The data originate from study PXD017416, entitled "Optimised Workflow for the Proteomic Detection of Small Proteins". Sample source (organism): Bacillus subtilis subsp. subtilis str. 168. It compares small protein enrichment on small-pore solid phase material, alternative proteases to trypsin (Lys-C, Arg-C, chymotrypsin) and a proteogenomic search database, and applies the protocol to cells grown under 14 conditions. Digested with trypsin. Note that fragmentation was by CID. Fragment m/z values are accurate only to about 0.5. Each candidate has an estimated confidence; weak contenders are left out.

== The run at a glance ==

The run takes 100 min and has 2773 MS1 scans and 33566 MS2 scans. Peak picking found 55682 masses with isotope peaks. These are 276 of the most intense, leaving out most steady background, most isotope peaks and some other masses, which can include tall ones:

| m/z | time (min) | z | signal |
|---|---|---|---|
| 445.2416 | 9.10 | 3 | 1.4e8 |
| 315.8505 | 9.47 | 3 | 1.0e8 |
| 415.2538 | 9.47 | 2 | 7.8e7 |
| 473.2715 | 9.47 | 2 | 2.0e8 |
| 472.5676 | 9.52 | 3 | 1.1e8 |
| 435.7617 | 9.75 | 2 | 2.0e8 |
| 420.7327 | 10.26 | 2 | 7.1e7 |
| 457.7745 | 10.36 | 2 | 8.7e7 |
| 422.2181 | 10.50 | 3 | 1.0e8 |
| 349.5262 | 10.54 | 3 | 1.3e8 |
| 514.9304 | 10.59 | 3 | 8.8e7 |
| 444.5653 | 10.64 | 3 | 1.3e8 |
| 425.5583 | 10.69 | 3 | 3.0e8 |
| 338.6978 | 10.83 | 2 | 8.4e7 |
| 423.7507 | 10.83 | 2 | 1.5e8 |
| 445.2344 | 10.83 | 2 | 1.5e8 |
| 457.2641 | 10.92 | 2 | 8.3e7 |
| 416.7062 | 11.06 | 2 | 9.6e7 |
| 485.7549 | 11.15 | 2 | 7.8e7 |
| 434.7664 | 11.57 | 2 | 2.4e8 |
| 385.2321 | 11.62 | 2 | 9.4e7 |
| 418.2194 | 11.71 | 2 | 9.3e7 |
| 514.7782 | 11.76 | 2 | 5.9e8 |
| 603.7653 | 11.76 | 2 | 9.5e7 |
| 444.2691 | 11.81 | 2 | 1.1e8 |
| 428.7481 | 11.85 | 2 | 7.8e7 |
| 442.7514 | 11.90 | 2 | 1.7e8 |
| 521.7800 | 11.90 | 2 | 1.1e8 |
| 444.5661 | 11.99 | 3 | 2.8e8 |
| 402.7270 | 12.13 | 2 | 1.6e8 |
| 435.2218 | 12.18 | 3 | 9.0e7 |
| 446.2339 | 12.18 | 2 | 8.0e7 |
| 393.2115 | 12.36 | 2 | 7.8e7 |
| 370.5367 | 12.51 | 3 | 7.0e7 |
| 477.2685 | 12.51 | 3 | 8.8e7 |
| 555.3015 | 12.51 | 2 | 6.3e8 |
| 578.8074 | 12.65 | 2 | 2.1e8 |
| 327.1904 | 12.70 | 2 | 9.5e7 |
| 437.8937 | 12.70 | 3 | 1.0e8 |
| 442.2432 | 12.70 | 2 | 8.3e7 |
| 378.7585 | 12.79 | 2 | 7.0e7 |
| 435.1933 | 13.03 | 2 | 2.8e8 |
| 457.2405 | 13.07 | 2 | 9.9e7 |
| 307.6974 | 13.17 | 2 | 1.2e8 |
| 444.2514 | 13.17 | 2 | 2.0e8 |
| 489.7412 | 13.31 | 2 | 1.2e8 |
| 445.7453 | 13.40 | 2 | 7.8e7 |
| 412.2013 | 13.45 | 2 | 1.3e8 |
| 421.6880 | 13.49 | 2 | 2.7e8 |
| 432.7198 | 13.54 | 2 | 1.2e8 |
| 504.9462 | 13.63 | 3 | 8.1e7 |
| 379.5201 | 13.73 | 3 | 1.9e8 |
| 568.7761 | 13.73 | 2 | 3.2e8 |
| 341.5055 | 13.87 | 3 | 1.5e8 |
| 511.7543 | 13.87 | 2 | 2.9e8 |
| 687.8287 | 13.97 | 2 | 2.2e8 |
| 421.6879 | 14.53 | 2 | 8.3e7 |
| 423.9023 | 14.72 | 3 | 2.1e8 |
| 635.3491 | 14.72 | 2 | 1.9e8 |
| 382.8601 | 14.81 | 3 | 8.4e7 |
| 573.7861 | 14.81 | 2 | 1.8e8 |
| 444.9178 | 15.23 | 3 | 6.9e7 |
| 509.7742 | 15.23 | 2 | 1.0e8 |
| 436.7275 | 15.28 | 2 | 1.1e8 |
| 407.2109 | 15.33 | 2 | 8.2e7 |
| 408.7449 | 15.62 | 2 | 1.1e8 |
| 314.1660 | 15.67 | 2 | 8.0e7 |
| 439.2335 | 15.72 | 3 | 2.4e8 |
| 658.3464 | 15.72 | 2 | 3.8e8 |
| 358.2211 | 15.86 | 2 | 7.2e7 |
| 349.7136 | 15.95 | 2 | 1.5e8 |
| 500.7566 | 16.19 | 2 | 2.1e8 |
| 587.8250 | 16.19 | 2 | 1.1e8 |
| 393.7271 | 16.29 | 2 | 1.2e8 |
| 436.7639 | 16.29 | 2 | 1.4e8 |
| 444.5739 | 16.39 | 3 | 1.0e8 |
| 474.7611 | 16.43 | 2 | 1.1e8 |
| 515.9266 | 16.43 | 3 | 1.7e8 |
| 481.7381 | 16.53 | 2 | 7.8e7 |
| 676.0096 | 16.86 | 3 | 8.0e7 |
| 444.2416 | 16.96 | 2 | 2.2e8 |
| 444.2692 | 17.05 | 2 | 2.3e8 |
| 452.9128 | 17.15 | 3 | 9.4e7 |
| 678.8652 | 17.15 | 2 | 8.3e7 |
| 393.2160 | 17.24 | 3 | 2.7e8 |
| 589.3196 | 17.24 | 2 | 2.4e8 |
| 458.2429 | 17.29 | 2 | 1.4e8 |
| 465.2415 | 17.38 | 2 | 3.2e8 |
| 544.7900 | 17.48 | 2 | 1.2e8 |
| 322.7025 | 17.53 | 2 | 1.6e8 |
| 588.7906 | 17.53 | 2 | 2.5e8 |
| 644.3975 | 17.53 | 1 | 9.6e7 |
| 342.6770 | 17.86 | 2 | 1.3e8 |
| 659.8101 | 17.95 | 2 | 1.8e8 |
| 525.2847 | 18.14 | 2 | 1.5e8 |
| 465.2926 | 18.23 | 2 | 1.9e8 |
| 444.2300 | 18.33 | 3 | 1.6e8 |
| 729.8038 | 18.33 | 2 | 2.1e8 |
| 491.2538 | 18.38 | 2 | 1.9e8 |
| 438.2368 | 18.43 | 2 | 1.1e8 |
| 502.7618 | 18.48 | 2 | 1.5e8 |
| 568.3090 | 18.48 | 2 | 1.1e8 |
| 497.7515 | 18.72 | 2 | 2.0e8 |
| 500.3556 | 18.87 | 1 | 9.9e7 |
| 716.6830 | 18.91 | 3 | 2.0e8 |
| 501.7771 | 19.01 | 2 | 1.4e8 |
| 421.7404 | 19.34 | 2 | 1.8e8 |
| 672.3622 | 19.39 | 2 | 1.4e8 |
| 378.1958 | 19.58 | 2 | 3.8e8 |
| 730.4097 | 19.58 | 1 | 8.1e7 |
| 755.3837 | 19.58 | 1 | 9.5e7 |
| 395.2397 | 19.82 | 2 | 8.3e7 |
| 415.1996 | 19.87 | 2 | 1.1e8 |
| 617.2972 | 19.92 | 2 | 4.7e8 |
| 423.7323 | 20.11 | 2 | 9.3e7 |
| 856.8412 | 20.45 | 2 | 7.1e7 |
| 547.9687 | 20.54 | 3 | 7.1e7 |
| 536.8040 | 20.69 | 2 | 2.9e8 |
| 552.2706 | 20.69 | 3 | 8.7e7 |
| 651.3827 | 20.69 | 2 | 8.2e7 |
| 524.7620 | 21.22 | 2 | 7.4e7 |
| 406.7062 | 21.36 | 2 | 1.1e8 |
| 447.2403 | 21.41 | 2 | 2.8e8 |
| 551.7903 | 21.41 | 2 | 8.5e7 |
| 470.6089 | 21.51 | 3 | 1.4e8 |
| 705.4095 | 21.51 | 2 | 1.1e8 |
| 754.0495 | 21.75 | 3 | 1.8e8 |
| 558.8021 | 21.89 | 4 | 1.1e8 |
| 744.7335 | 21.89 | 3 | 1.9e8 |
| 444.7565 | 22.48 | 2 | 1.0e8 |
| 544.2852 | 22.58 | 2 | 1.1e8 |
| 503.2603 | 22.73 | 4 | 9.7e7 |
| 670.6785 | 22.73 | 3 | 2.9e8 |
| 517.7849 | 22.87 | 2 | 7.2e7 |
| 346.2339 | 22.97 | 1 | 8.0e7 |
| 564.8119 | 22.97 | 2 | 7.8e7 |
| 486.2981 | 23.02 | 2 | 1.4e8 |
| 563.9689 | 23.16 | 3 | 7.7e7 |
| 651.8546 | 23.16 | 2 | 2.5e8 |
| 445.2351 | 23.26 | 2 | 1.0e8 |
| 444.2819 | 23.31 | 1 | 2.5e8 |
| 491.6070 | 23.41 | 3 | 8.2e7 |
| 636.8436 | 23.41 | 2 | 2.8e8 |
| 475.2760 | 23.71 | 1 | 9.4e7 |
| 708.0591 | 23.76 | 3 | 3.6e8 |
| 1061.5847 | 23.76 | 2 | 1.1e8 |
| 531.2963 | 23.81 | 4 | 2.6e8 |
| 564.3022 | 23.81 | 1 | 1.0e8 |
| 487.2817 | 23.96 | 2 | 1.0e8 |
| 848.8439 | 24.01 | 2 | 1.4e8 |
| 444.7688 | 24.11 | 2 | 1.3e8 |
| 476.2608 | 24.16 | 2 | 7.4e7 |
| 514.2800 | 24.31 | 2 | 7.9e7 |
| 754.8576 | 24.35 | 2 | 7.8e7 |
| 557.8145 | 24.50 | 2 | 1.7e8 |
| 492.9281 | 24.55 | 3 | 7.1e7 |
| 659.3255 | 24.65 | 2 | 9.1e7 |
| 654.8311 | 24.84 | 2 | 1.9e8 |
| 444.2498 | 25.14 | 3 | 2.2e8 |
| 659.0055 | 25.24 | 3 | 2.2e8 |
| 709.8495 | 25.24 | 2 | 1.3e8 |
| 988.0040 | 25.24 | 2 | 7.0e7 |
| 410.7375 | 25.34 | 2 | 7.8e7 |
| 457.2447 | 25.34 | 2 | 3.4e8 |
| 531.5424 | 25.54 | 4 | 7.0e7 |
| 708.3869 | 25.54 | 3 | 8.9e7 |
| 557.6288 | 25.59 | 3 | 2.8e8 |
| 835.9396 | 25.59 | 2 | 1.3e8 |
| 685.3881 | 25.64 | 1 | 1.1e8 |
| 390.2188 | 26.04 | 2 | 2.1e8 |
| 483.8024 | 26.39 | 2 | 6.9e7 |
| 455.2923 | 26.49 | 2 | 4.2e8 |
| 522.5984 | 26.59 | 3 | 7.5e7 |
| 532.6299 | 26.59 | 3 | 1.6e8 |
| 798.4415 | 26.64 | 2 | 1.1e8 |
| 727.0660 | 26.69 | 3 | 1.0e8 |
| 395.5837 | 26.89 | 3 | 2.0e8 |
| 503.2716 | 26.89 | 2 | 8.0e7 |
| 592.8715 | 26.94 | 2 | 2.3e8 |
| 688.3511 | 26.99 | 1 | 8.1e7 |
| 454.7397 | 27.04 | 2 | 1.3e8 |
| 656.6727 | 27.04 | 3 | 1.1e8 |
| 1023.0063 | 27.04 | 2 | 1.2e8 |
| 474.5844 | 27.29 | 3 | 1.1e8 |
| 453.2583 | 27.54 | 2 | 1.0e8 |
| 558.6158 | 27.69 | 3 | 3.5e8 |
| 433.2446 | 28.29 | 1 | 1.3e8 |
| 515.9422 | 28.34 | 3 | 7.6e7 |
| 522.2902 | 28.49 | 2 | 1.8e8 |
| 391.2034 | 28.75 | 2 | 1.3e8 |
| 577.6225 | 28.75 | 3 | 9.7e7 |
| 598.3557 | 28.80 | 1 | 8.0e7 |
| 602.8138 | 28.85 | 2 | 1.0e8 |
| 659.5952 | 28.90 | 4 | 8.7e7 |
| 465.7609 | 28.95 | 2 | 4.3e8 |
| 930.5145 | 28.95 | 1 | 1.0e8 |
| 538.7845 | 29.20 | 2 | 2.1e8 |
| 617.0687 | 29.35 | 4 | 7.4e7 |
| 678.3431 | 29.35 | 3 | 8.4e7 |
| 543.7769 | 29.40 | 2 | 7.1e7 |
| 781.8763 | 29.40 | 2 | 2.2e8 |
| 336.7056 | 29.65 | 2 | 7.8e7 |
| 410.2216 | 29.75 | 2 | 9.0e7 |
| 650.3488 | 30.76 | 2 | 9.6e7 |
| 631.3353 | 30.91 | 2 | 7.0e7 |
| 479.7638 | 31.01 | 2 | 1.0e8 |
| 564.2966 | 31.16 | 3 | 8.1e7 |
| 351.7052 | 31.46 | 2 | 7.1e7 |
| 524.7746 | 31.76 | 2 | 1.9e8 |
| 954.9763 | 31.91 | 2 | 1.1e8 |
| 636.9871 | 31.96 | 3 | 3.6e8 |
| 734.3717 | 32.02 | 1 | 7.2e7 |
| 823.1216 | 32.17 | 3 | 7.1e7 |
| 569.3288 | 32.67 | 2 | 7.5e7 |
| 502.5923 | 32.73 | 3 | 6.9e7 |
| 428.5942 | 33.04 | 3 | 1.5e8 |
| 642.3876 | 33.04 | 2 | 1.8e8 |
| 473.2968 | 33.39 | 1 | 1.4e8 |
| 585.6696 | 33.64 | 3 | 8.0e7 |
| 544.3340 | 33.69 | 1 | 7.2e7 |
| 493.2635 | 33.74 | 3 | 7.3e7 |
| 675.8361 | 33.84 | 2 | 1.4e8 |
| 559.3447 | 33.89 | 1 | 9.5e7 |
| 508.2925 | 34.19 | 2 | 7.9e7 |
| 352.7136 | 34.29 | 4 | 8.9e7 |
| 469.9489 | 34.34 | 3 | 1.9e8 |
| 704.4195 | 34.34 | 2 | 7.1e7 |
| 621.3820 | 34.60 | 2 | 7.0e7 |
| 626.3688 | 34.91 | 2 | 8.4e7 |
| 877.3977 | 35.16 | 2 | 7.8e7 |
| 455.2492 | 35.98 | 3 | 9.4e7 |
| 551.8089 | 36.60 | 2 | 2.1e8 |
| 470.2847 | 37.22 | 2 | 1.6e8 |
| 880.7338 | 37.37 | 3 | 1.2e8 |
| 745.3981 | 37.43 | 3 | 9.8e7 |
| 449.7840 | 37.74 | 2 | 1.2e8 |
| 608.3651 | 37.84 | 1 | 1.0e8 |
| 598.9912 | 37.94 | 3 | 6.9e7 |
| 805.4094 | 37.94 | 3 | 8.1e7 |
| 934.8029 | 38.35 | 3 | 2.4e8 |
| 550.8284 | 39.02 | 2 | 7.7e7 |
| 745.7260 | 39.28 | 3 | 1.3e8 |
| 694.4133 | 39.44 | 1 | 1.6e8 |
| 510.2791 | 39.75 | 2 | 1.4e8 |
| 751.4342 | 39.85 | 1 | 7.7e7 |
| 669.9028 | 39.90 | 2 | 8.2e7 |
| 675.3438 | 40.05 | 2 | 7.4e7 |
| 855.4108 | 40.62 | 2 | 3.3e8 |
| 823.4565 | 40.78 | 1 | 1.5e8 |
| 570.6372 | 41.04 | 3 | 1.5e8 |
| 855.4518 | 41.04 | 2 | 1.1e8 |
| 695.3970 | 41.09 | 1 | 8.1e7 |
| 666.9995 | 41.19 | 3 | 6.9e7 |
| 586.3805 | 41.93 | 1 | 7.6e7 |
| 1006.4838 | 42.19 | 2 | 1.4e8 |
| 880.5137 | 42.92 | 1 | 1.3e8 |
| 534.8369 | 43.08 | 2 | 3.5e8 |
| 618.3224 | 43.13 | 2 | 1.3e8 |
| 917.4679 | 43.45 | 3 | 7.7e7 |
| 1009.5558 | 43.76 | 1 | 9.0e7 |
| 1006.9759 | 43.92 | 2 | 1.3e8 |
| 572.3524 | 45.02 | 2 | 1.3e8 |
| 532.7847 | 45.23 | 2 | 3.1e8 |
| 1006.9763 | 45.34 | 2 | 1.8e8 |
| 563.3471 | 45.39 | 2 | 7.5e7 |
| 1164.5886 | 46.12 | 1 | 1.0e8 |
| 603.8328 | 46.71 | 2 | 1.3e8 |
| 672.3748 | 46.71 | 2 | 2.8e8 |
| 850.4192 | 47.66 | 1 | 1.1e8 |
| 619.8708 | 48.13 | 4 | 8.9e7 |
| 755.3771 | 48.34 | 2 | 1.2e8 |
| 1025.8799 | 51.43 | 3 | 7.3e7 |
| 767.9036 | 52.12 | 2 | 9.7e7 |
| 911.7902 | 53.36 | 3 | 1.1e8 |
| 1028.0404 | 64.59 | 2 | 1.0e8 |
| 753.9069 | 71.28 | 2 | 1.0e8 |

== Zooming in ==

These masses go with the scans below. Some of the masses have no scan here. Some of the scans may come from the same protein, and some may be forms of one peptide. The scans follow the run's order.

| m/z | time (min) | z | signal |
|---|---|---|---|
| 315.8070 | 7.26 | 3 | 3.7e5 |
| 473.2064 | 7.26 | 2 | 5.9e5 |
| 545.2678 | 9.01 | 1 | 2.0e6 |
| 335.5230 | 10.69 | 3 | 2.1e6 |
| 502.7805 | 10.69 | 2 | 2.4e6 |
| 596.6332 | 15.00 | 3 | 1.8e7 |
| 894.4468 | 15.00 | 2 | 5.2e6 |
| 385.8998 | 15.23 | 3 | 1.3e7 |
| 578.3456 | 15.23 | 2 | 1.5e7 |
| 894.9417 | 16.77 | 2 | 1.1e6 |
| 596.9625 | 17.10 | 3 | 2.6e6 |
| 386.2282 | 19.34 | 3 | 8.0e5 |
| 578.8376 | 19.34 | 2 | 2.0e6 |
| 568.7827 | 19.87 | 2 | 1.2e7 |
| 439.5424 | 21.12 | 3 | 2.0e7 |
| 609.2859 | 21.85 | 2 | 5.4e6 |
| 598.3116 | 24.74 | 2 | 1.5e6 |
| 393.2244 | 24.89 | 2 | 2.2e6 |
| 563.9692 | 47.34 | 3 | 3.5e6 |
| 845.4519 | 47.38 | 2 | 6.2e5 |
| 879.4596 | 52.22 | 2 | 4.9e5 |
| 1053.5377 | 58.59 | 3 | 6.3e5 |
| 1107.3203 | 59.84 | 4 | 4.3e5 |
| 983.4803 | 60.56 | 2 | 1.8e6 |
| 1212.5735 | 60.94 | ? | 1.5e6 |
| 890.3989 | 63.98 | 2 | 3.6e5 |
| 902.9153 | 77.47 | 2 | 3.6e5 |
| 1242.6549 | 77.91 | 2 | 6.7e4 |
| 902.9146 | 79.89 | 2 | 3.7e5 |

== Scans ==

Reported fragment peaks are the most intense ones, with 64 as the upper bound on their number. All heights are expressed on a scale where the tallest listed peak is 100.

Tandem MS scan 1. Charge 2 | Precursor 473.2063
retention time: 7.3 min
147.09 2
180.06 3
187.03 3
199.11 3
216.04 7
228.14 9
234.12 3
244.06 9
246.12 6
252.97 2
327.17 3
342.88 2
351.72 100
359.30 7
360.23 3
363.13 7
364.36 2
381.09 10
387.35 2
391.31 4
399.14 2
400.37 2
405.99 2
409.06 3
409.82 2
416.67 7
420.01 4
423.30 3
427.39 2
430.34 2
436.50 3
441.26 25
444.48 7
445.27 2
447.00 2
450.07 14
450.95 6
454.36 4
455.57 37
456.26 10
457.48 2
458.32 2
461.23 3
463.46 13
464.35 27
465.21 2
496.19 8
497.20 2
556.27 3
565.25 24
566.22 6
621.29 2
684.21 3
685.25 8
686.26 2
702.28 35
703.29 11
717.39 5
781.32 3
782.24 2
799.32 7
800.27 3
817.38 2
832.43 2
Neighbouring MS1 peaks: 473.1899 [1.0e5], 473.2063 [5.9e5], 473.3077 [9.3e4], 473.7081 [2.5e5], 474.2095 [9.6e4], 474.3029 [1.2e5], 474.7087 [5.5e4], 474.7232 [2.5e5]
Match: GWHDSSEK
Estimated probability: 0.99
Assigned peaks:
147.09	y1
216.04	a2
244.06	b2
351.72	y6²⁺
381.09	b3
450.07	y4
464.35	parent-H2O²⁺
496.19	b4
497.20	b4 13C
565.25	y5
566.22	y5 13C
684.21	y6-H2O
685.25	y6-NH3
686.26	y6-NH3 13C
702.28	y6
703.29	y6 13C
781.32	b7-H2O
799.32	b7
800.27	b7 13C

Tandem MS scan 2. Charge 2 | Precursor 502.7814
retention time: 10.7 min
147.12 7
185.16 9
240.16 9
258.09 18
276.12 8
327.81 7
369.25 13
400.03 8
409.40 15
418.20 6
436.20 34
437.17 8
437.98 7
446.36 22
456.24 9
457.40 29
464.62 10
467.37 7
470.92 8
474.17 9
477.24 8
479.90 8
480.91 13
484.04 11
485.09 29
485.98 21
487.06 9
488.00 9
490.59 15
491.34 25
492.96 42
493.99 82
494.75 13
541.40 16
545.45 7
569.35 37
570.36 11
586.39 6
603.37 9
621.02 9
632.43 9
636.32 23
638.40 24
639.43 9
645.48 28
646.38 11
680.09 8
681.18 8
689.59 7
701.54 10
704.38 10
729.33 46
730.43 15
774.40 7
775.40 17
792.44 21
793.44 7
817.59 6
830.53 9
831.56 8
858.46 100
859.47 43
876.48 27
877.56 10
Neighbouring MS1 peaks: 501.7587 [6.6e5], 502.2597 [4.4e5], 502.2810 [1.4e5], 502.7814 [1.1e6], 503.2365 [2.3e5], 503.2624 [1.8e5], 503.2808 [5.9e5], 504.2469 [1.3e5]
Match: IVRSIC[Carbamidomethyl]EK
Estimated probability: 0.99
Assigned peaks:
147.12	y1
185.16	a2
276.12	y2
369.25	b3
418.20	y3-H2O
436.20	y3
437.17	y3 13C
446.36	y7²⁺
456.24	b4
493.99	parent-H2O²⁺
541.40	a5
569.35	b5
570.36	b5 13C
636.32	y5
729.33	b6
730.43	b6 13C
774.40	y6-H2O
775.40	y6-NH3
792.44	y6
793.44	y6 13C
858.46	b7
859.47	b7 13C

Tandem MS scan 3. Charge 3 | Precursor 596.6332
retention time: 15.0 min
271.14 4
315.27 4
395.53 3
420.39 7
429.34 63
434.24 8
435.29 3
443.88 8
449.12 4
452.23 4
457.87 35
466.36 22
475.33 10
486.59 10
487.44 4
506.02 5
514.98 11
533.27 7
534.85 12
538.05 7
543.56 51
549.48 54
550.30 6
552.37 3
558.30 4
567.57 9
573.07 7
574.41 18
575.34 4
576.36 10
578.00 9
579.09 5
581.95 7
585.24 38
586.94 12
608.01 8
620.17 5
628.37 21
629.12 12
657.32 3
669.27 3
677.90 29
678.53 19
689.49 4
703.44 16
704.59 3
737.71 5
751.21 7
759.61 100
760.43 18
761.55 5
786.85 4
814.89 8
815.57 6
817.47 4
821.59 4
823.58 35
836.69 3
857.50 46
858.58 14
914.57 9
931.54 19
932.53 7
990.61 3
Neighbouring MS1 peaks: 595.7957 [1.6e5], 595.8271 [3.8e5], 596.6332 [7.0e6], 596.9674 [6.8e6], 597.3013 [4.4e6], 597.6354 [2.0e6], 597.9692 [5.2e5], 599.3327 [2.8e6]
Match: AAQYVRQNPGEVC[Carbamidomethyl]PAK
Estimated probability: 0.99
Assigned peaks:
271.14	b3
315.27	y3
429.34	y8²⁺
434.24	b4
435.29	b4 13C
466.36	b8²⁺
475.33	y4
486.59	y9²⁺
514.98	b9²⁺
533.27	b5
543.56	b10²⁺
549.48	y14³⁺
574.41	y5
575.34	y5 13C
608.01	b11²⁺
628.37	y11²⁺
677.90	y12²⁺
689.49	b6
703.44	y6
704.59	y6 13C
759.61	y13²⁺
760.43	y7
761.55	y7 13C
817.47	b7
821.59	b15²⁺
823.58	y14²⁺
857.50	y8
858.58	y8 13C
914.57	b8-NH3
931.54	b8
932.53	b8 13C

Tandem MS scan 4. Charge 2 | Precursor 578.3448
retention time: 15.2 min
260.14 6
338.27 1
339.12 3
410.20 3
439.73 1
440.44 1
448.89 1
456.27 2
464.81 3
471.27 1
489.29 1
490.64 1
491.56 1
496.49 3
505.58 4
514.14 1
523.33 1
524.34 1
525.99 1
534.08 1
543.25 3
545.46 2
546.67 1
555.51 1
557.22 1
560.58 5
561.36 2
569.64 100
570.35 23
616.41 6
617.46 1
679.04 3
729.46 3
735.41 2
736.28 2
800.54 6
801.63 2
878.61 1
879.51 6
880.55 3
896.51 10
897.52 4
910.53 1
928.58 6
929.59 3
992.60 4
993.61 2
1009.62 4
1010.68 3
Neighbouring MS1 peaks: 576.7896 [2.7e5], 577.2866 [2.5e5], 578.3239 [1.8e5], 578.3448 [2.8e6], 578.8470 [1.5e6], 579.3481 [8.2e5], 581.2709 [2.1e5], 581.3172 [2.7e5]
Match: QVQAIAREIK
Estimated probability: 0.99
Assigned peaks:
260.14	y2
339.12	b3-NH3
410.20	b4-NH3
464.81	y8²⁺
569.64	parent-H2O²⁺
616.41	y5
617.46	y5 13C
729.46	y6
800.54	y7
801.63	y7 13C
879.51	b8-NH3
880.55	b8-NH3 13C
896.51	b8
897.52	b8 13C
928.58	y8
929.59	y8 13C
992.60	b9-NH3
993.61	b9-NH3 13C

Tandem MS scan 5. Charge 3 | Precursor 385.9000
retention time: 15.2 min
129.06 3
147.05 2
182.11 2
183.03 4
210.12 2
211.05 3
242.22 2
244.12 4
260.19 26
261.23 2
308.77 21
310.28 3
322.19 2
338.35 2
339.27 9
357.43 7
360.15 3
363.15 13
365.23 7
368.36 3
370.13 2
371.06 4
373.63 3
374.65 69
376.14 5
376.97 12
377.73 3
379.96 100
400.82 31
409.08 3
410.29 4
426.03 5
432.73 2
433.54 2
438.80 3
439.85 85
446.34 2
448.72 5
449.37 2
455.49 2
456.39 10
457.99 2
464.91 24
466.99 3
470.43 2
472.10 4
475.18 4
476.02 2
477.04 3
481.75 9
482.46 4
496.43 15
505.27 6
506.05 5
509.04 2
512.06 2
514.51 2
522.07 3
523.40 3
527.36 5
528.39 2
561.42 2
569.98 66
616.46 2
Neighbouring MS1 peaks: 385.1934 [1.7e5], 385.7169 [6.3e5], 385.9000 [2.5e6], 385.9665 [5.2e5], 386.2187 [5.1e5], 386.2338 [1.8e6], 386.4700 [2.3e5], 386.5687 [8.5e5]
Match: QVQAIAREIK
Estimated probability: 0.99
Assigned peaks:
260.19	y2
308.77	y5²⁺
339.27	b3-NH3
379.96	parent-H2O³⁺
400.82	y7²⁺
439.85	b8-H2O²⁺
464.91	y8²⁺
496.43	b9-H2O²⁺
527.36	y4-H2O

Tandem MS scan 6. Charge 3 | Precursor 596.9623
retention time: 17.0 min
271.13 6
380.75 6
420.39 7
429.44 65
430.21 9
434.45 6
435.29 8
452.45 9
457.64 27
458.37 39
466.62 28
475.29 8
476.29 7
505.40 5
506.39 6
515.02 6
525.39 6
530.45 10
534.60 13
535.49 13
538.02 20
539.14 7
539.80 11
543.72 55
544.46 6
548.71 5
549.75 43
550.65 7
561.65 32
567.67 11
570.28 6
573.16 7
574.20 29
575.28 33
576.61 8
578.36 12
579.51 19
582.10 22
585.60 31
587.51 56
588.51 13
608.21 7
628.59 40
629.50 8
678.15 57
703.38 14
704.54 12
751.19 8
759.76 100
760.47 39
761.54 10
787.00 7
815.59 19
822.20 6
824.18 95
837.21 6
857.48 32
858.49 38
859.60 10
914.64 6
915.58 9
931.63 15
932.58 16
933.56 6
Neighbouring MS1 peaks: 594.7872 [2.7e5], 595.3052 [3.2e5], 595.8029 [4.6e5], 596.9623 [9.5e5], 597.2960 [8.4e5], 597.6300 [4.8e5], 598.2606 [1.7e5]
Match: AAQYVRQN[Deamidated]PGEVC[Carbamidomethyl]PAK
Estimated probability: 0.45
Alternative assignments: AAQYVRQ[Deamidated]NPGEVC[Carbamidomethyl]PAK (0.45); AAQ[Deamidated]YVRQNPGEVC[Carbamidomethyl]PAK (0.05)
The peaks do not settle the modification site.
Assigned peaks (first sequence):
271.13	b3
380.75	y7²⁺
429.44	y8²⁺
434.45	b4
466.62	b8²⁺
475.29	y4
543.72	b10²⁺
549.75	y14³⁺
574.20	y5
678.15	y12²⁺
703.38	y6
759.76	y13²⁺
760.47	y7
761.54	y7 13C
822.20	b15²⁺
824.18	y14²⁺
857.48	y8
932.58	b8
933.56	b8 13C

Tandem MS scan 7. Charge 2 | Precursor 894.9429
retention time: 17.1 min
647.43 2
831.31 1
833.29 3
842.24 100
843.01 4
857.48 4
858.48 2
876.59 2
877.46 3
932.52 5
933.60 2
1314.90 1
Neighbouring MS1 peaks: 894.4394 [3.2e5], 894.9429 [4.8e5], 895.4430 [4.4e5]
Match: AAQYVRQ[Deamidated]NPGEVC[Carbamidomethyl]PAK
Estimated probability: 0.20
Alternative assignments: AAQ[Deamidated]YVRQNPGEVC[Carbamidomethyl]PAK (0.20); AAQYVRQN[Deamidated]PGEVC[Carbamidomethyl]PAK (0.10)
The peaks do not settle the modification site.
Assigned peaks (first sequence):
857.48	y8
858.48	y8 13C
932.52	b8
933.60	b8 13C

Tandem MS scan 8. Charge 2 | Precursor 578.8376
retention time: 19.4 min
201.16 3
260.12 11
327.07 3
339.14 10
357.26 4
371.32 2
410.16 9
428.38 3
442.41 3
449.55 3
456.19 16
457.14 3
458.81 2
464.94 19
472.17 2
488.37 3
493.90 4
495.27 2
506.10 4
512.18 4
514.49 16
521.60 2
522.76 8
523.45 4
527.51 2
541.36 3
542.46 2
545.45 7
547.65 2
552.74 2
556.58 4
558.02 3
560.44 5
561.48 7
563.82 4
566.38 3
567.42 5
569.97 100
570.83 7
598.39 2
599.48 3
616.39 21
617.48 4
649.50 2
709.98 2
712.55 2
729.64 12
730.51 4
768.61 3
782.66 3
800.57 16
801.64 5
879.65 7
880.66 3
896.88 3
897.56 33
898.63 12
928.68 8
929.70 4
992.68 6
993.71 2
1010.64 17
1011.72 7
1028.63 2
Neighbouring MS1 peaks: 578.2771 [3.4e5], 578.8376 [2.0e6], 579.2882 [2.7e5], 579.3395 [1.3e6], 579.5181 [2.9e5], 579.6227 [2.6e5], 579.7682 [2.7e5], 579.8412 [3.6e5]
Compared with scan 4, the neutral mass is about 0.99 Da heavier. Shared peaks include that scan's y2, y5, y6, y7, y8 and y8²⁺.
Match: Q[Deamidated]VQAIAREIK
Estimated probability: 0.90
Alternative assignments: QVQ[Deamidated]AIAREIK (0.05)
The peaks do not settle the modification site.
Assigned peaks (first sequence):
201.16	a2
260.12	y2
339.14	b3-H2O
357.26	b3
371.32	y3-H2O
410.16	b4-H2O
428.38	b4
464.94	y8²⁺
514.49	y9²⁺
523.45	b5-H2O
541.36	b5
545.45	y4
569.97	parent-H2O²⁺
598.39	y5-H2O
599.48	y5-NH3
616.39	y5
617.48	y5 13C
712.55	y6-NH3
729.64	y6
730.51	y6 13C
768.61	b7
800.57	y7
801.64	y7 13C
897.56	b8
898.63	b8 13C
928.68	y8
929.70	y8 13C
992.68	b9-H2O
1010.64	b9
1011.72	b9 13C

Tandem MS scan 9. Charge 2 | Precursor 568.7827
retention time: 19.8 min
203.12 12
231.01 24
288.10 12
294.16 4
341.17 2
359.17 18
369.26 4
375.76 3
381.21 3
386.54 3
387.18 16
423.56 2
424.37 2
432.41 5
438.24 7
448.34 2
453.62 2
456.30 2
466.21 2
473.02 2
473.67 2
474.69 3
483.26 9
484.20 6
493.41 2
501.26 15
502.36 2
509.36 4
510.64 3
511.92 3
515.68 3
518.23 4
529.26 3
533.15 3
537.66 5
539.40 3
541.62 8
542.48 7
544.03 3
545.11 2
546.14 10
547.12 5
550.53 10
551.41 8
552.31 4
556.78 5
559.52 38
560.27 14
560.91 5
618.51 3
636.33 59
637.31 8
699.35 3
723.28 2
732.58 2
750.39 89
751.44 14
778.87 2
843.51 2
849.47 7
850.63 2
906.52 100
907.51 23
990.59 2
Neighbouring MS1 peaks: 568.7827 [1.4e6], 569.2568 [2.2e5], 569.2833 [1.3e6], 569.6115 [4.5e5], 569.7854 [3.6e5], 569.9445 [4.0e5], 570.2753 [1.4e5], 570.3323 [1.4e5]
Match: TEGVNPTGSFK
Estimated probability: 0.99
Assigned peaks:
203.12	a2
231.01	b2
288.10	b3
294.16	y2
359.17	a4
369.26	b4-H2O
381.21	y3
387.18	b4
438.24	y4
483.26	b5-H2O
501.26	b5
502.36	b5 13C
518.23	y10²⁺
559.52	parent-H2O²⁺
636.33	y6
637.31	y6 13C
699.35	b7
750.39	y7
751.44	y7 13C
843.51	b9
849.47	y8
850.63	y8 13C
906.52	y9
907.51	y9 13C
990.59	b10

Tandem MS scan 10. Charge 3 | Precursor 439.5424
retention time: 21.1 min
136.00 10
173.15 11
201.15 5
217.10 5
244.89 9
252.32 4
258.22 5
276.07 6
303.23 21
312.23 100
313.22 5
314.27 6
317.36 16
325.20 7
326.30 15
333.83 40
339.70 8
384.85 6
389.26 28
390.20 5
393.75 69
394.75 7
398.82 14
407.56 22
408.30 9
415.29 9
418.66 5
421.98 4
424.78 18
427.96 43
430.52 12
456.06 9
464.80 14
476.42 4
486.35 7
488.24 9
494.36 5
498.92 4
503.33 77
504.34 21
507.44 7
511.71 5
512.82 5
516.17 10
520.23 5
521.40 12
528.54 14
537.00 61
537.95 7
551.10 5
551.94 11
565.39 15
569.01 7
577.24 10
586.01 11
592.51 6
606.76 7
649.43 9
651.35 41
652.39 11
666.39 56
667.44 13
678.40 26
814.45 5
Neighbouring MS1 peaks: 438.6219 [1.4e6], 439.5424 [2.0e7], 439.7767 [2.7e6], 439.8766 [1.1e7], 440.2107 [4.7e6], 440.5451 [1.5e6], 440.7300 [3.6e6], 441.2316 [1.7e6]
Match: DERSYYNLEK
Estimated probability: 0.99
Assigned peaks:
136.00	imm(Y)
201.15	b3²⁺
217.10	a2
244.89	b4²⁺ or b2
252.32	y4²⁺
258.22	y2-H2O
276.07	y2
317.36	b5-H2O²⁺
326.30	b5²⁺
333.83	y5²⁺
389.26	y3
390.20	y3 13C
398.82	b6-H2O²⁺
407.56	b6²⁺
415.29	y6²⁺
464.80	b7²⁺
486.35	y4-NH3
488.24	b4
503.33	y4
504.34	y4 13C
521.40	b8²⁺
537.00	y8²⁺
586.01	b9²⁺
651.35	b5
652.39	b5 13C
666.39	y5
667.44	y5 13C
814.45	b6

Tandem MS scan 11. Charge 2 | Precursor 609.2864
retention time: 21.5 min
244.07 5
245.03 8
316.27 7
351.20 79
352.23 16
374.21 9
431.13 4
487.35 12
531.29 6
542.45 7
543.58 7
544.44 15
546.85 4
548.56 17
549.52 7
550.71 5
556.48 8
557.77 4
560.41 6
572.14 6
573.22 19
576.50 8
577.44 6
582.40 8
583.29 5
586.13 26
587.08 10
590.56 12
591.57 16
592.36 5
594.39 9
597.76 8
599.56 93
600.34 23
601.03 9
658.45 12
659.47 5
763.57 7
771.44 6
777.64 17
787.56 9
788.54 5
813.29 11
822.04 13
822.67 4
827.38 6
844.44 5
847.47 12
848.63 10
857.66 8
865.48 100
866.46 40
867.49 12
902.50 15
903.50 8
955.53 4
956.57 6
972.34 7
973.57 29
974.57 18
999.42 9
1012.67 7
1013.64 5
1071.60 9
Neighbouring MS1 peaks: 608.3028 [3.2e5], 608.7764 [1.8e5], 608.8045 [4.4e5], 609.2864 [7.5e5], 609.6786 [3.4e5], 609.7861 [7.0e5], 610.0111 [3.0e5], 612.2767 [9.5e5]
Match: DQ[Deamidated]ADENGIQVK
Estimated probability: 0.95
Assigned peaks:
245.03	b2
316.27	b3
374.21	y3
431.13	b4
487.35	y4
544.44	y5
658.45	y6
659.47	y6 13C
787.56	y7
788.54	y7 13C
827.38	b8-NH3
844.44	b8
902.50	y8
903.50	y8 13C
956.57	y9-NH3
972.34	b9
973.57	y9
974.57	y9 13C
1071.60	b10

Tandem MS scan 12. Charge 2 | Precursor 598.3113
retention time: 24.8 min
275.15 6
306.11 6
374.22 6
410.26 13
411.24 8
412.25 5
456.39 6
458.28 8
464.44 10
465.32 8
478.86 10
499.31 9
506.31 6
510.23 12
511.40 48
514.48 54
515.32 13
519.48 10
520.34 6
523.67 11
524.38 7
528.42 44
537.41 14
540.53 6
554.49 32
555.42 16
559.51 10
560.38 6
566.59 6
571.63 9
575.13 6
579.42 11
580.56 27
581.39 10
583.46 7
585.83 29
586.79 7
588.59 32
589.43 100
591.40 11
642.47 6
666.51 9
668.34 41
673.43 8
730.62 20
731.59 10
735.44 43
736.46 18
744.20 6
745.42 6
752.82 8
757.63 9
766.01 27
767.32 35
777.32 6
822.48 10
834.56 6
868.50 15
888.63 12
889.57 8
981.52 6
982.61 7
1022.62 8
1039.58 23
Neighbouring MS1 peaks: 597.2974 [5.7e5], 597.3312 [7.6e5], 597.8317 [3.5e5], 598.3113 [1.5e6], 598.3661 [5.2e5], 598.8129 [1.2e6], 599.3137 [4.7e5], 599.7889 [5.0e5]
Match: GVGNTVMYVGAK
Estimated probability: 0.99
Assigned peaks:
275.15	y3
374.22	y4
510.23	b6-H2O
528.42	b6
537.41	y5
589.43	parent-H2O²⁺
642.47	b7-NH3
668.34	y6
767.32	y7
822.48	b8
868.50	y8
982.61	y9
1022.62	y10-NH3
1039.58	y10

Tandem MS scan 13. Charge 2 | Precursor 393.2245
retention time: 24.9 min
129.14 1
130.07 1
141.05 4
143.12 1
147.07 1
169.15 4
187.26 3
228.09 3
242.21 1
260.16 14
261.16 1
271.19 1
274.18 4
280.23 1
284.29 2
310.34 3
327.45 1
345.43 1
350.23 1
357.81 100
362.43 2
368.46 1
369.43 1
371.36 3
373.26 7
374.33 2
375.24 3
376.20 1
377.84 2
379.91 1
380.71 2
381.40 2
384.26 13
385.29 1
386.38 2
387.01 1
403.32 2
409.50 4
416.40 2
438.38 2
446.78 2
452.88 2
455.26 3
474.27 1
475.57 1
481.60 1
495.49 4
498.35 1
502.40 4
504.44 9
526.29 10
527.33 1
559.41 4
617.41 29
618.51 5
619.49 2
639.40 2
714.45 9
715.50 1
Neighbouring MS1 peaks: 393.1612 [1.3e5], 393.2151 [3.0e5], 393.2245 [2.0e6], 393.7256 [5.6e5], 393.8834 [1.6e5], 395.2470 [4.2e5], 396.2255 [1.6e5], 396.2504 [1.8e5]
Match: APDLELK
Estimated probability: 0.98
Assigned peaks:
141.05	a2
169.15	b2
260.16	y2
284.29	b3
357.81	y6²⁺
371.36	y3-H2O
384.26	parent-H2O²⁺
502.40	y4
526.29	b5
527.33	b5 13C
617.41	y5
618.51	y5 13C
714.45	y6
715.50	y6 13C

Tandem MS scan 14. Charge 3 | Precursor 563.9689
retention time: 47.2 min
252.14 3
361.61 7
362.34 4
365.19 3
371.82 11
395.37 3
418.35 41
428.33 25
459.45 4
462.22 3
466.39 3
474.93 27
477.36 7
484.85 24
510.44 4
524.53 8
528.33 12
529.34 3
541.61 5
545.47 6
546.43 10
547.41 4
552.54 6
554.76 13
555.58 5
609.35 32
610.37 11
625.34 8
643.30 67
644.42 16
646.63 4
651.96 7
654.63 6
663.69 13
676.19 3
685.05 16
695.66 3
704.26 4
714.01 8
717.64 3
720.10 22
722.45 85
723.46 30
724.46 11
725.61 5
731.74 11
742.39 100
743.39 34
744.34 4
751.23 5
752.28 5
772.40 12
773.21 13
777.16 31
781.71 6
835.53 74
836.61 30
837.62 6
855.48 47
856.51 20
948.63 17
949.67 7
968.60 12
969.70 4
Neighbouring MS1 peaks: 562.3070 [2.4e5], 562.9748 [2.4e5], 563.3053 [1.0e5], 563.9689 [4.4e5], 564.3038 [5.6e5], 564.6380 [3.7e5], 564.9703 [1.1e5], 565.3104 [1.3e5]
Match: HNLPFLLLVDDEHK
Estimated probability: 0.99
Assigned peaks:
252.14	b2
365.19	b3
371.82	y6²⁺
418.35	b7²⁺
428.33	y7²⁺
462.22	b4
474.93	b8²⁺
484.85	y8²⁺
524.53	b9²⁺
528.33	y4
529.34	y4 13C
609.35	b5
610.37	b5 13C
625.34	y5-H2O
643.30	y5
644.42	y5 13C
663.69	y11²⁺
720.10	y12²⁺
722.45	b6
723.46	b6 13C
742.39	y6
743.39	y6 13C
772.40	b13²⁺
777.16	y13²⁺
835.53	b7
836.61	b7 13C
855.48	y7
856.51	y7 13C
948.63	b8
949.67	b8 13C
968.60	y8
969.70	y8 13C

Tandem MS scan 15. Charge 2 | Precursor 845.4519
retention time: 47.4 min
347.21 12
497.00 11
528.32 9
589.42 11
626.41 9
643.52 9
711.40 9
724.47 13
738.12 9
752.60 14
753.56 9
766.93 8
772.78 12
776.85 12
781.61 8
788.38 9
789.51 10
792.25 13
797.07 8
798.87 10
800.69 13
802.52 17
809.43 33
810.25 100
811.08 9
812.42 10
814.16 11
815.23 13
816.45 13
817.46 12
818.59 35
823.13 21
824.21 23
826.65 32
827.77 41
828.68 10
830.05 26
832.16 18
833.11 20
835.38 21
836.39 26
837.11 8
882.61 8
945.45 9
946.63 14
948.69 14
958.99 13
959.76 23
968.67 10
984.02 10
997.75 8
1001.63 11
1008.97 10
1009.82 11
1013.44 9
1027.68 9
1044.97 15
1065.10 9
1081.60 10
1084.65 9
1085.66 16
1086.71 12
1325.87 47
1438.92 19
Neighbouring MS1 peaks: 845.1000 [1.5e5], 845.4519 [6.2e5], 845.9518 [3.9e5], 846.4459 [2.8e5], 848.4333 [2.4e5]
Same neutral mass as scan 14, in a different charge state and at about the same time. Shared peaks include that scan's b8, y4, y5 and y8.
Match: HNLPFLLLVDDEHK
Estimated probability: 0.99
Assigned peaks:
347.21	b3-H2O
528.32	y4
626.41	y5-NH3
643.52	y5
724.47	y6-H2O
818.59	b7-NH3
948.69	b8
968.67	y8
1081.60	y9
1325.87	y11
1438.92	y12

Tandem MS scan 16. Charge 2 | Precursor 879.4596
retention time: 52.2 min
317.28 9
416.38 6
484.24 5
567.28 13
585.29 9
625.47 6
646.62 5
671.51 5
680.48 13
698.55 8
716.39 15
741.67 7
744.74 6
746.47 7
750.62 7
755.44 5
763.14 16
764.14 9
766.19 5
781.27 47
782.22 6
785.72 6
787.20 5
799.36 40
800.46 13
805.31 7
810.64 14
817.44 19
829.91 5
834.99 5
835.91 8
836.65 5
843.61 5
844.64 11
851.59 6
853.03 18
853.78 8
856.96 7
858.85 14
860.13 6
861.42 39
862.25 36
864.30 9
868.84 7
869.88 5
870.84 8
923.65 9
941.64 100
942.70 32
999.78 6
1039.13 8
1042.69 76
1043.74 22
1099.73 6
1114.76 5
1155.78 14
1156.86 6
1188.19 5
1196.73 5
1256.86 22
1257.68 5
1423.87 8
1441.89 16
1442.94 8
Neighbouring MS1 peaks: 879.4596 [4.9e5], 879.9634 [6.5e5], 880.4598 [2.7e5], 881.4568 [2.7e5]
Match: EEGGETLTPSLDLVGKI
Estimated probability: 0.99
Assigned peaks:
317.28	y3
416.38	y4
484.24	b5-H2O
585.29	b6-H2O
716.39	b7
750.62	y15²⁺
799.36	b8-H2O
800.46	b8-H2O 13C
817.44	b8
844.64	y8
923.65	y9-H2O
941.64	y9
942.70	y9 13C
1042.69	y10
1043.74	y10 13C
1155.78	y11
1156.86	y11 13C
1256.86	y12
1257.68	y12 13C
1423.87	b14-H2O
1441.89	b14

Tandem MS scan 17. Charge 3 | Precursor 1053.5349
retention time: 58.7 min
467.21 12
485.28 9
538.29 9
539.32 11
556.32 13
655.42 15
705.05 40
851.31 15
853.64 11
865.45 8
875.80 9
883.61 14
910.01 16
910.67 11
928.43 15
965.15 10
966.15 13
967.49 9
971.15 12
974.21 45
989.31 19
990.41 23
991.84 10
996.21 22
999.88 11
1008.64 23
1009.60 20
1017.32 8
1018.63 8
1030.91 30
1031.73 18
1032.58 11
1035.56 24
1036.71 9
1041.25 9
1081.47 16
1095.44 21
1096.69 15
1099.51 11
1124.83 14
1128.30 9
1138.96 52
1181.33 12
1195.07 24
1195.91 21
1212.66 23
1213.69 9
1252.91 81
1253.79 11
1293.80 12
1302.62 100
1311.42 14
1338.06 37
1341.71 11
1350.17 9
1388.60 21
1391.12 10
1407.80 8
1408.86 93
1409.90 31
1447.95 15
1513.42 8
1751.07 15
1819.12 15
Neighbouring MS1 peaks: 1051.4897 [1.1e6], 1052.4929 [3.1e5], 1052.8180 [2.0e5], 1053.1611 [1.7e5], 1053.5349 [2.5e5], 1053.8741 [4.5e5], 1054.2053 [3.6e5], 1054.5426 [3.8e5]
Match: [Carbamidomethyl]-DPNTAVDISEIKPVTLPTDEDSILEYVK
Estimated probability: 0.65
Alternative assignments: D[Carbamidomethyl]PNTAVDISEIKPVTLPTDEDSILEYVK (0.05)
The peaks do not settle the modification site.
Assigned peaks (first sequence):
467.21	b4-H2O
485.28	b4
538.29	y4 or b5-H2O
539.32	b5-NH3
556.32	b5
655.42	b6
705.05	y12²⁺
851.31	y7
865.45	b8-H2O
883.61	b8
910.01	y16²⁺
974.21	y17²⁺
1030.91	y18²⁺
1081.47	b10-H2O
1095.44	y19²⁺ or y9
1099.51	b10
1138.96	y20²⁺
1195.07	y21²⁺
1212.66	b11
1213.69	b11 13C
1252.91	y22²⁺
1302.62	y23²⁺
1311.42	b24²⁺
1338.06	y24²⁺
1388.60	y25²⁺
1408.86	y12
1409.90	y12 13C
1751.07	b16
1819.12	y16

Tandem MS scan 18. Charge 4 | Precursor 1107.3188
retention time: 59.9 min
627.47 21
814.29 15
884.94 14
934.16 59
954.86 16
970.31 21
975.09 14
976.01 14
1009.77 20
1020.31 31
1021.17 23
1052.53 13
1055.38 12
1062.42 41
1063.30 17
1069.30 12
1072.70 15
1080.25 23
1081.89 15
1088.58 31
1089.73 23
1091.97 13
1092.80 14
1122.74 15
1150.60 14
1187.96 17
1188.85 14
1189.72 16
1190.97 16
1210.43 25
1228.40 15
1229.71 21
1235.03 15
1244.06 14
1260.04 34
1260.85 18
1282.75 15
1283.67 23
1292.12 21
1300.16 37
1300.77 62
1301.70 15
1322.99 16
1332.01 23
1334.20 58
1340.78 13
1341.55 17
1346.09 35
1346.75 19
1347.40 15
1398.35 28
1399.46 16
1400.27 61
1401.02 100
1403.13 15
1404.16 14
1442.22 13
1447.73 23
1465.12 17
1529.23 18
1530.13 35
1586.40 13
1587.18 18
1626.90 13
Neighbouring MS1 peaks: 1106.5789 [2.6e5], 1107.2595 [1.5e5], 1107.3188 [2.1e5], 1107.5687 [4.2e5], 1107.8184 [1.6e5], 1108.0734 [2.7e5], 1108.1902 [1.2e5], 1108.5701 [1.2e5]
Match: IAVAEAARNIIC[Carbamidomethyl]SGAEPLAVTDNLNFGNPEKPEIFWQIEK at M+1
Estimated probability: 0.20
Alternative assignments: IAVAEAARNIIC[Carbamidomethyl]SGAEPLAVTDNLNFGN[Deamidated]PEKPEIFWQIEK (0.10); IAVAEAARNIIC[Carbamidomethyl]SGAEPLAVTDN[Deamidated]LNFGNPEKPEIFWQIEK (0.10); IAVAEAARNIIC[Carbamidomethyl]SGAEPLAVTDNLN[Deamidated]FGNPEKPEIFWQIEK (0.10)
Either deamidation, or the instrument picked a heavier isotope.
Assigned peaks (first sequence):
934.16	y24³⁺
1009.77	b10
1122.74	b11
1189.72	y9
1210.43	y20²⁺
1260.04	y21²⁺
1282.75	b12 or b25²⁺
1347.40	b26-H2O²⁺
1400.27	y24²⁺
1442.22	b28²⁺
1465.12	y25²⁺
1529.23	y27²⁺
1626.90	b16

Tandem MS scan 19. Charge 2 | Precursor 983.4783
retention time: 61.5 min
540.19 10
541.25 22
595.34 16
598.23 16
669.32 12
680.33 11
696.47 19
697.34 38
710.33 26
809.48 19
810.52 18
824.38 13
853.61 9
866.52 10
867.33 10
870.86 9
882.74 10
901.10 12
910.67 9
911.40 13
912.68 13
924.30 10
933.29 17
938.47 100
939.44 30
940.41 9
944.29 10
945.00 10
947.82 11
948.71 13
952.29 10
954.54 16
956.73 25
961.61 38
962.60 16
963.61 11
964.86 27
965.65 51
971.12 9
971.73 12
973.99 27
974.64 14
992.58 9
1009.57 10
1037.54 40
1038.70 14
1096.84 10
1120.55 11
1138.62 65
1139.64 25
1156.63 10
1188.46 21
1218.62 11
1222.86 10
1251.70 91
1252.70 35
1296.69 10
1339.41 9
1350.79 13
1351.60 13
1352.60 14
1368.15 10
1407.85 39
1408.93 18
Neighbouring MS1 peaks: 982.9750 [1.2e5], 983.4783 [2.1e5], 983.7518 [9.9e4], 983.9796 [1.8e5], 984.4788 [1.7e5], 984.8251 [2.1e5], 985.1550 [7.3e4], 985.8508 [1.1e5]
Match: no peptide assigned

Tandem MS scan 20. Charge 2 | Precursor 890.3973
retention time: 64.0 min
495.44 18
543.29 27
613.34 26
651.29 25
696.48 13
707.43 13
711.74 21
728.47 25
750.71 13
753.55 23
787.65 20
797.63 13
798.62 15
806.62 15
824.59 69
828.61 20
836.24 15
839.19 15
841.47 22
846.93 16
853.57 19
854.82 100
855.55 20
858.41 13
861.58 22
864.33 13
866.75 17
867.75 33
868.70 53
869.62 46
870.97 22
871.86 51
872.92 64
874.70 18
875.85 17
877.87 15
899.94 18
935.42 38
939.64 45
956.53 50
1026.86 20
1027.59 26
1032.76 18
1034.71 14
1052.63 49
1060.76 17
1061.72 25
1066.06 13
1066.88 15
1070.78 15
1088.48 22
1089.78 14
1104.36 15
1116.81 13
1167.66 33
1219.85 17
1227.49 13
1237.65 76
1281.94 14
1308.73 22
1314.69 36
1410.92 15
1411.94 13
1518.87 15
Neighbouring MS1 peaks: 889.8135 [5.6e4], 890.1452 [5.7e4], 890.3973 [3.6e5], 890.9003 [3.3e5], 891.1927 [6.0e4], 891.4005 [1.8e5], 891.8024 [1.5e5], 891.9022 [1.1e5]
Match: LWGDAPLADLDFGM[Oxidation]NQ[Deamidated]
Estimated probability: 0.75
Alternative assignments: LWGDAPLADLDFGM[Oxidation]N[Deamidated]Q (0.25)
The peaks do not settle the modification site.
Assigned peaks (first sequence):
543.29	b5
613.34	y5
728.47	y6
753.55	b7
806.62	b8-H2O
824.59	b8
841.47	y7
939.64	b9
956.53	y8
1027.59	y9
1034.71	b10-H2O
1052.63	b10
1167.66	b11
1237.65	y11
1308.73	y12
1314.69	b12
1518.87	b14

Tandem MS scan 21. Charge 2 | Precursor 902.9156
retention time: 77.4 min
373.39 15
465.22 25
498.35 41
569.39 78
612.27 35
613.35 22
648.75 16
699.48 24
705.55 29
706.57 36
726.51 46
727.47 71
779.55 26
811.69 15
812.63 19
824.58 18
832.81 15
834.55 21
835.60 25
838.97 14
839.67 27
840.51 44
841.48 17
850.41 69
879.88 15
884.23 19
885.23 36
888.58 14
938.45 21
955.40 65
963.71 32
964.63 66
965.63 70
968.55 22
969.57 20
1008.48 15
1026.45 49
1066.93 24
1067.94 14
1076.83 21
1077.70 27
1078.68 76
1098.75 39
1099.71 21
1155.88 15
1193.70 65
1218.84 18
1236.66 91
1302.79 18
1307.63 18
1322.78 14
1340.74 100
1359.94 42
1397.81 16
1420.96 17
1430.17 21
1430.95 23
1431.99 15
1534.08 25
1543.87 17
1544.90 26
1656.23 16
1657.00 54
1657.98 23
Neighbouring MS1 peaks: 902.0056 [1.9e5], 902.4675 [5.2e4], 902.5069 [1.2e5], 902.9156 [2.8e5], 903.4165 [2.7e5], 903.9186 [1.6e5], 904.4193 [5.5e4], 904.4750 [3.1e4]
Match: [Delta:H(2)C(2)]-LWGDAPLADLDFGM[Oxidation]NQ
Estimated probability: 0.90
Assigned peaks:
465.22	y4
498.35	b4
569.39	b5
612.27	y5
727.47	y6
779.55	b7
840.51	y7
841.48	y7 13C
850.41	b8
938.45	y8-NH3
955.40	y8
965.63	b9
1008.48	y9-H2O
1026.45	y9
1078.68	b10
1193.70	b11
1236.66	y11
1307.63	y12
1322.78	b12-H2O
1340.74	b12
1397.81	b13
1544.90	b14

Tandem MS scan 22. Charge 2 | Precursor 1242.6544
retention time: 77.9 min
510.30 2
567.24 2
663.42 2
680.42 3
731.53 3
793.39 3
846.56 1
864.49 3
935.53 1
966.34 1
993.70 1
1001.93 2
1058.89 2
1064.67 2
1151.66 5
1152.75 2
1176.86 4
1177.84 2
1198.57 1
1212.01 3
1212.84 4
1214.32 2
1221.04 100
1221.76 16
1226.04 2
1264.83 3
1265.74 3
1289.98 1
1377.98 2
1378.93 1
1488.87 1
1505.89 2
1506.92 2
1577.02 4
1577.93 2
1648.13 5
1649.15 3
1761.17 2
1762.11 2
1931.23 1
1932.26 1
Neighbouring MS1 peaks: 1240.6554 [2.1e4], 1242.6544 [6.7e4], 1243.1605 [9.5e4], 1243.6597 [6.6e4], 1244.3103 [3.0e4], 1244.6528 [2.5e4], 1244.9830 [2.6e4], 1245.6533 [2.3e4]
Match: unidentified

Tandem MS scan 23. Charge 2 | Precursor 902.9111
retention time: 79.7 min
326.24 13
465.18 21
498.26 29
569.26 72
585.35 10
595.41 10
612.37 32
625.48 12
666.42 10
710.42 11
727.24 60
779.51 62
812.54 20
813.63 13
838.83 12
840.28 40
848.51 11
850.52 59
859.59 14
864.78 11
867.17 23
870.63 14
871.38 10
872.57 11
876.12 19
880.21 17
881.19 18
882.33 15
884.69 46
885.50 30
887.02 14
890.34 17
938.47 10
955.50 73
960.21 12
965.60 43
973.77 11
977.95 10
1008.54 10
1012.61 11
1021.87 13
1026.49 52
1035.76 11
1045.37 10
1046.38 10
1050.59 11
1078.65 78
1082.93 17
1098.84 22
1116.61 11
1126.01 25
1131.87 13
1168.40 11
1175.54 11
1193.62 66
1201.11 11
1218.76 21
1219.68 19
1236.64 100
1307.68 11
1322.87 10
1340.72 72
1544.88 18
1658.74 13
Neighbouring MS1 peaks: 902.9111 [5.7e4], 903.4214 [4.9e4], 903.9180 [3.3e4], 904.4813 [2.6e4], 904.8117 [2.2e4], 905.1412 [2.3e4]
Same precursor as scan 21, but 2 min later. Recurring here: that scan's y4, y5, y6, y7, y8, y9, y11 and y12.
Match: [Delta:H(2)C(2)]-LWGDAPLADLDFGM[Oxidation]NQ
Estimated probability: 0.90
Assigned peaks:
326.24	b2
465.18	y4
498.26	b4
569.26	b5
612.37	y5
666.42	b6
727.24	y6
779.51	b7
840.28	y7
850.52	b8
938.47	y8-NH3
955.50	y8
965.60	b9
1026.49	y9
1050.59	a10
1078.65	b10
1175.54	b11-H2O
1193.62	b11
1236.64	y11
1307.68	y12
1340.72	b12
1544.88	b14
1658.74	b15

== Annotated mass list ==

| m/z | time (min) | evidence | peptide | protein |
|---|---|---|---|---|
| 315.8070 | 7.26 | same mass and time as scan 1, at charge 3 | GWHDSSEK | ahpC |
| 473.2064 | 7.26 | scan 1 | GWHDSSEK | ahpC |
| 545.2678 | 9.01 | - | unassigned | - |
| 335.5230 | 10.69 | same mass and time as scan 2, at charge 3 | IVRSIC[Carbamidomethyl]EK | thrC |
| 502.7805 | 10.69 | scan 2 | IVRSIC[Carbamidomethyl]EK | thrC |
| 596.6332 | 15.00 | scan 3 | AAQYVRQNPGEVC[Carbamidomethyl]PAK | ahpC |
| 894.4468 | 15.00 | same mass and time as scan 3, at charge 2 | AAQYVRQNPGEVC[Carbamidomethyl]PAK | ahpC |
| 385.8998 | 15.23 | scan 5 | QVQAIAREIK | rsfS |
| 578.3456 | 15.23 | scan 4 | QVQAIAREIK | rsfS |
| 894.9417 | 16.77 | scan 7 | AAQYVRQ[Deamidated]NPGEVC[Carbamidomethyl]PAK (only a guess) | ahpC, if the peptide is right |
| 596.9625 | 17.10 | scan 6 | AAQYVRQN[Deamidated]PGEVC[Carbamidomethyl]PAK (site uncertain) | ahpC |
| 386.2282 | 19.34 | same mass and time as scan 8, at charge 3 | Q[Deamidated]VQAIAREIK (site uncertain) | rsfS |
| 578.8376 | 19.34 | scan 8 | Q[Deamidated]VQAIAREIK (site uncertain) | rsfS |
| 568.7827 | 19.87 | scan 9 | TEGVNPTGSFK | thrC |
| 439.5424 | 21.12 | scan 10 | DERSYYNLEK | rsfS |
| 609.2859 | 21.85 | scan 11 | DQ[Deamidated]ADENGIQVK | rsfS |
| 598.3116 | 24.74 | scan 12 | GVGNTVMYVGAK | purL |
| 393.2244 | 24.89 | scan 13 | APDLELK | ygaF |
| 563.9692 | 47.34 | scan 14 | HNLPFLLLVDDEHK | ygaF |
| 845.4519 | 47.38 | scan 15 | HNLPFLLLVDDEHK | ygaF |
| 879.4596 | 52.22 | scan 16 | EEGGETLTPSLDLVGKI | ahpC |
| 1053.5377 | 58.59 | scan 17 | [Carbamidomethyl]-DPNTAVDISEIKPVTLPTDEDSILEYVK (uncertain) | thrC, if the peptide is right |
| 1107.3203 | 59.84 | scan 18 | IAVAEAARNIIC[Carbamidomethyl]SGAEPLAVTDNLNFGNPEKPEIFWQIEK at M+1 (only a guess) | purL, if the peptide is right |
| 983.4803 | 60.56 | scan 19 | unassigned | - |
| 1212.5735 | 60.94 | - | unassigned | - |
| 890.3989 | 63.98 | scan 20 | LWGDAPLADLDFGM[Oxidation]NQ[Deamidated] (site uncertain) | rsfS |
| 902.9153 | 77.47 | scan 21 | [Delta:H(2)C(2)]-LWGDAPLADLDFGM[Oxidation]NQ | rsfS |
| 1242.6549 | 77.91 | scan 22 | unassigned | - |
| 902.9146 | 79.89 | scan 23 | [Delta:H(2)C(2)]-LWGDAPLADLDFGM[Oxidation]NQ | rsfS |

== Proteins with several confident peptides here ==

- Scans 1, 3, 6 and 16: 3 peptides of Alkyl hydroperoxide reductase C (ahpC, P80239). These scans cover residues 81-88, 154-169 and 171-187 of its 187 residues. Scan 7 may belong here too.
- Scans 2 and 9: 2 peptides of Threonine synthase (thrC, P04990). These scans cover residues 49-59 and 138-145 of its 352 residues. Scan 17 may belong here too.
- Scans 4, 5, 8, 10, 11, 20, 21 and 23: 4 peptides of Ribosomal silencing factor RsfS (rsfS, P54457). These scans cover residues 47-67 and 93-118 of its 118 residues.
- Scans 13, 14 and 15: 2 peptides of Peroxiredoxin Bcp (ygaF, Q796Y8). These scans cover residues 9-15 and 84-97 of its 157 residues.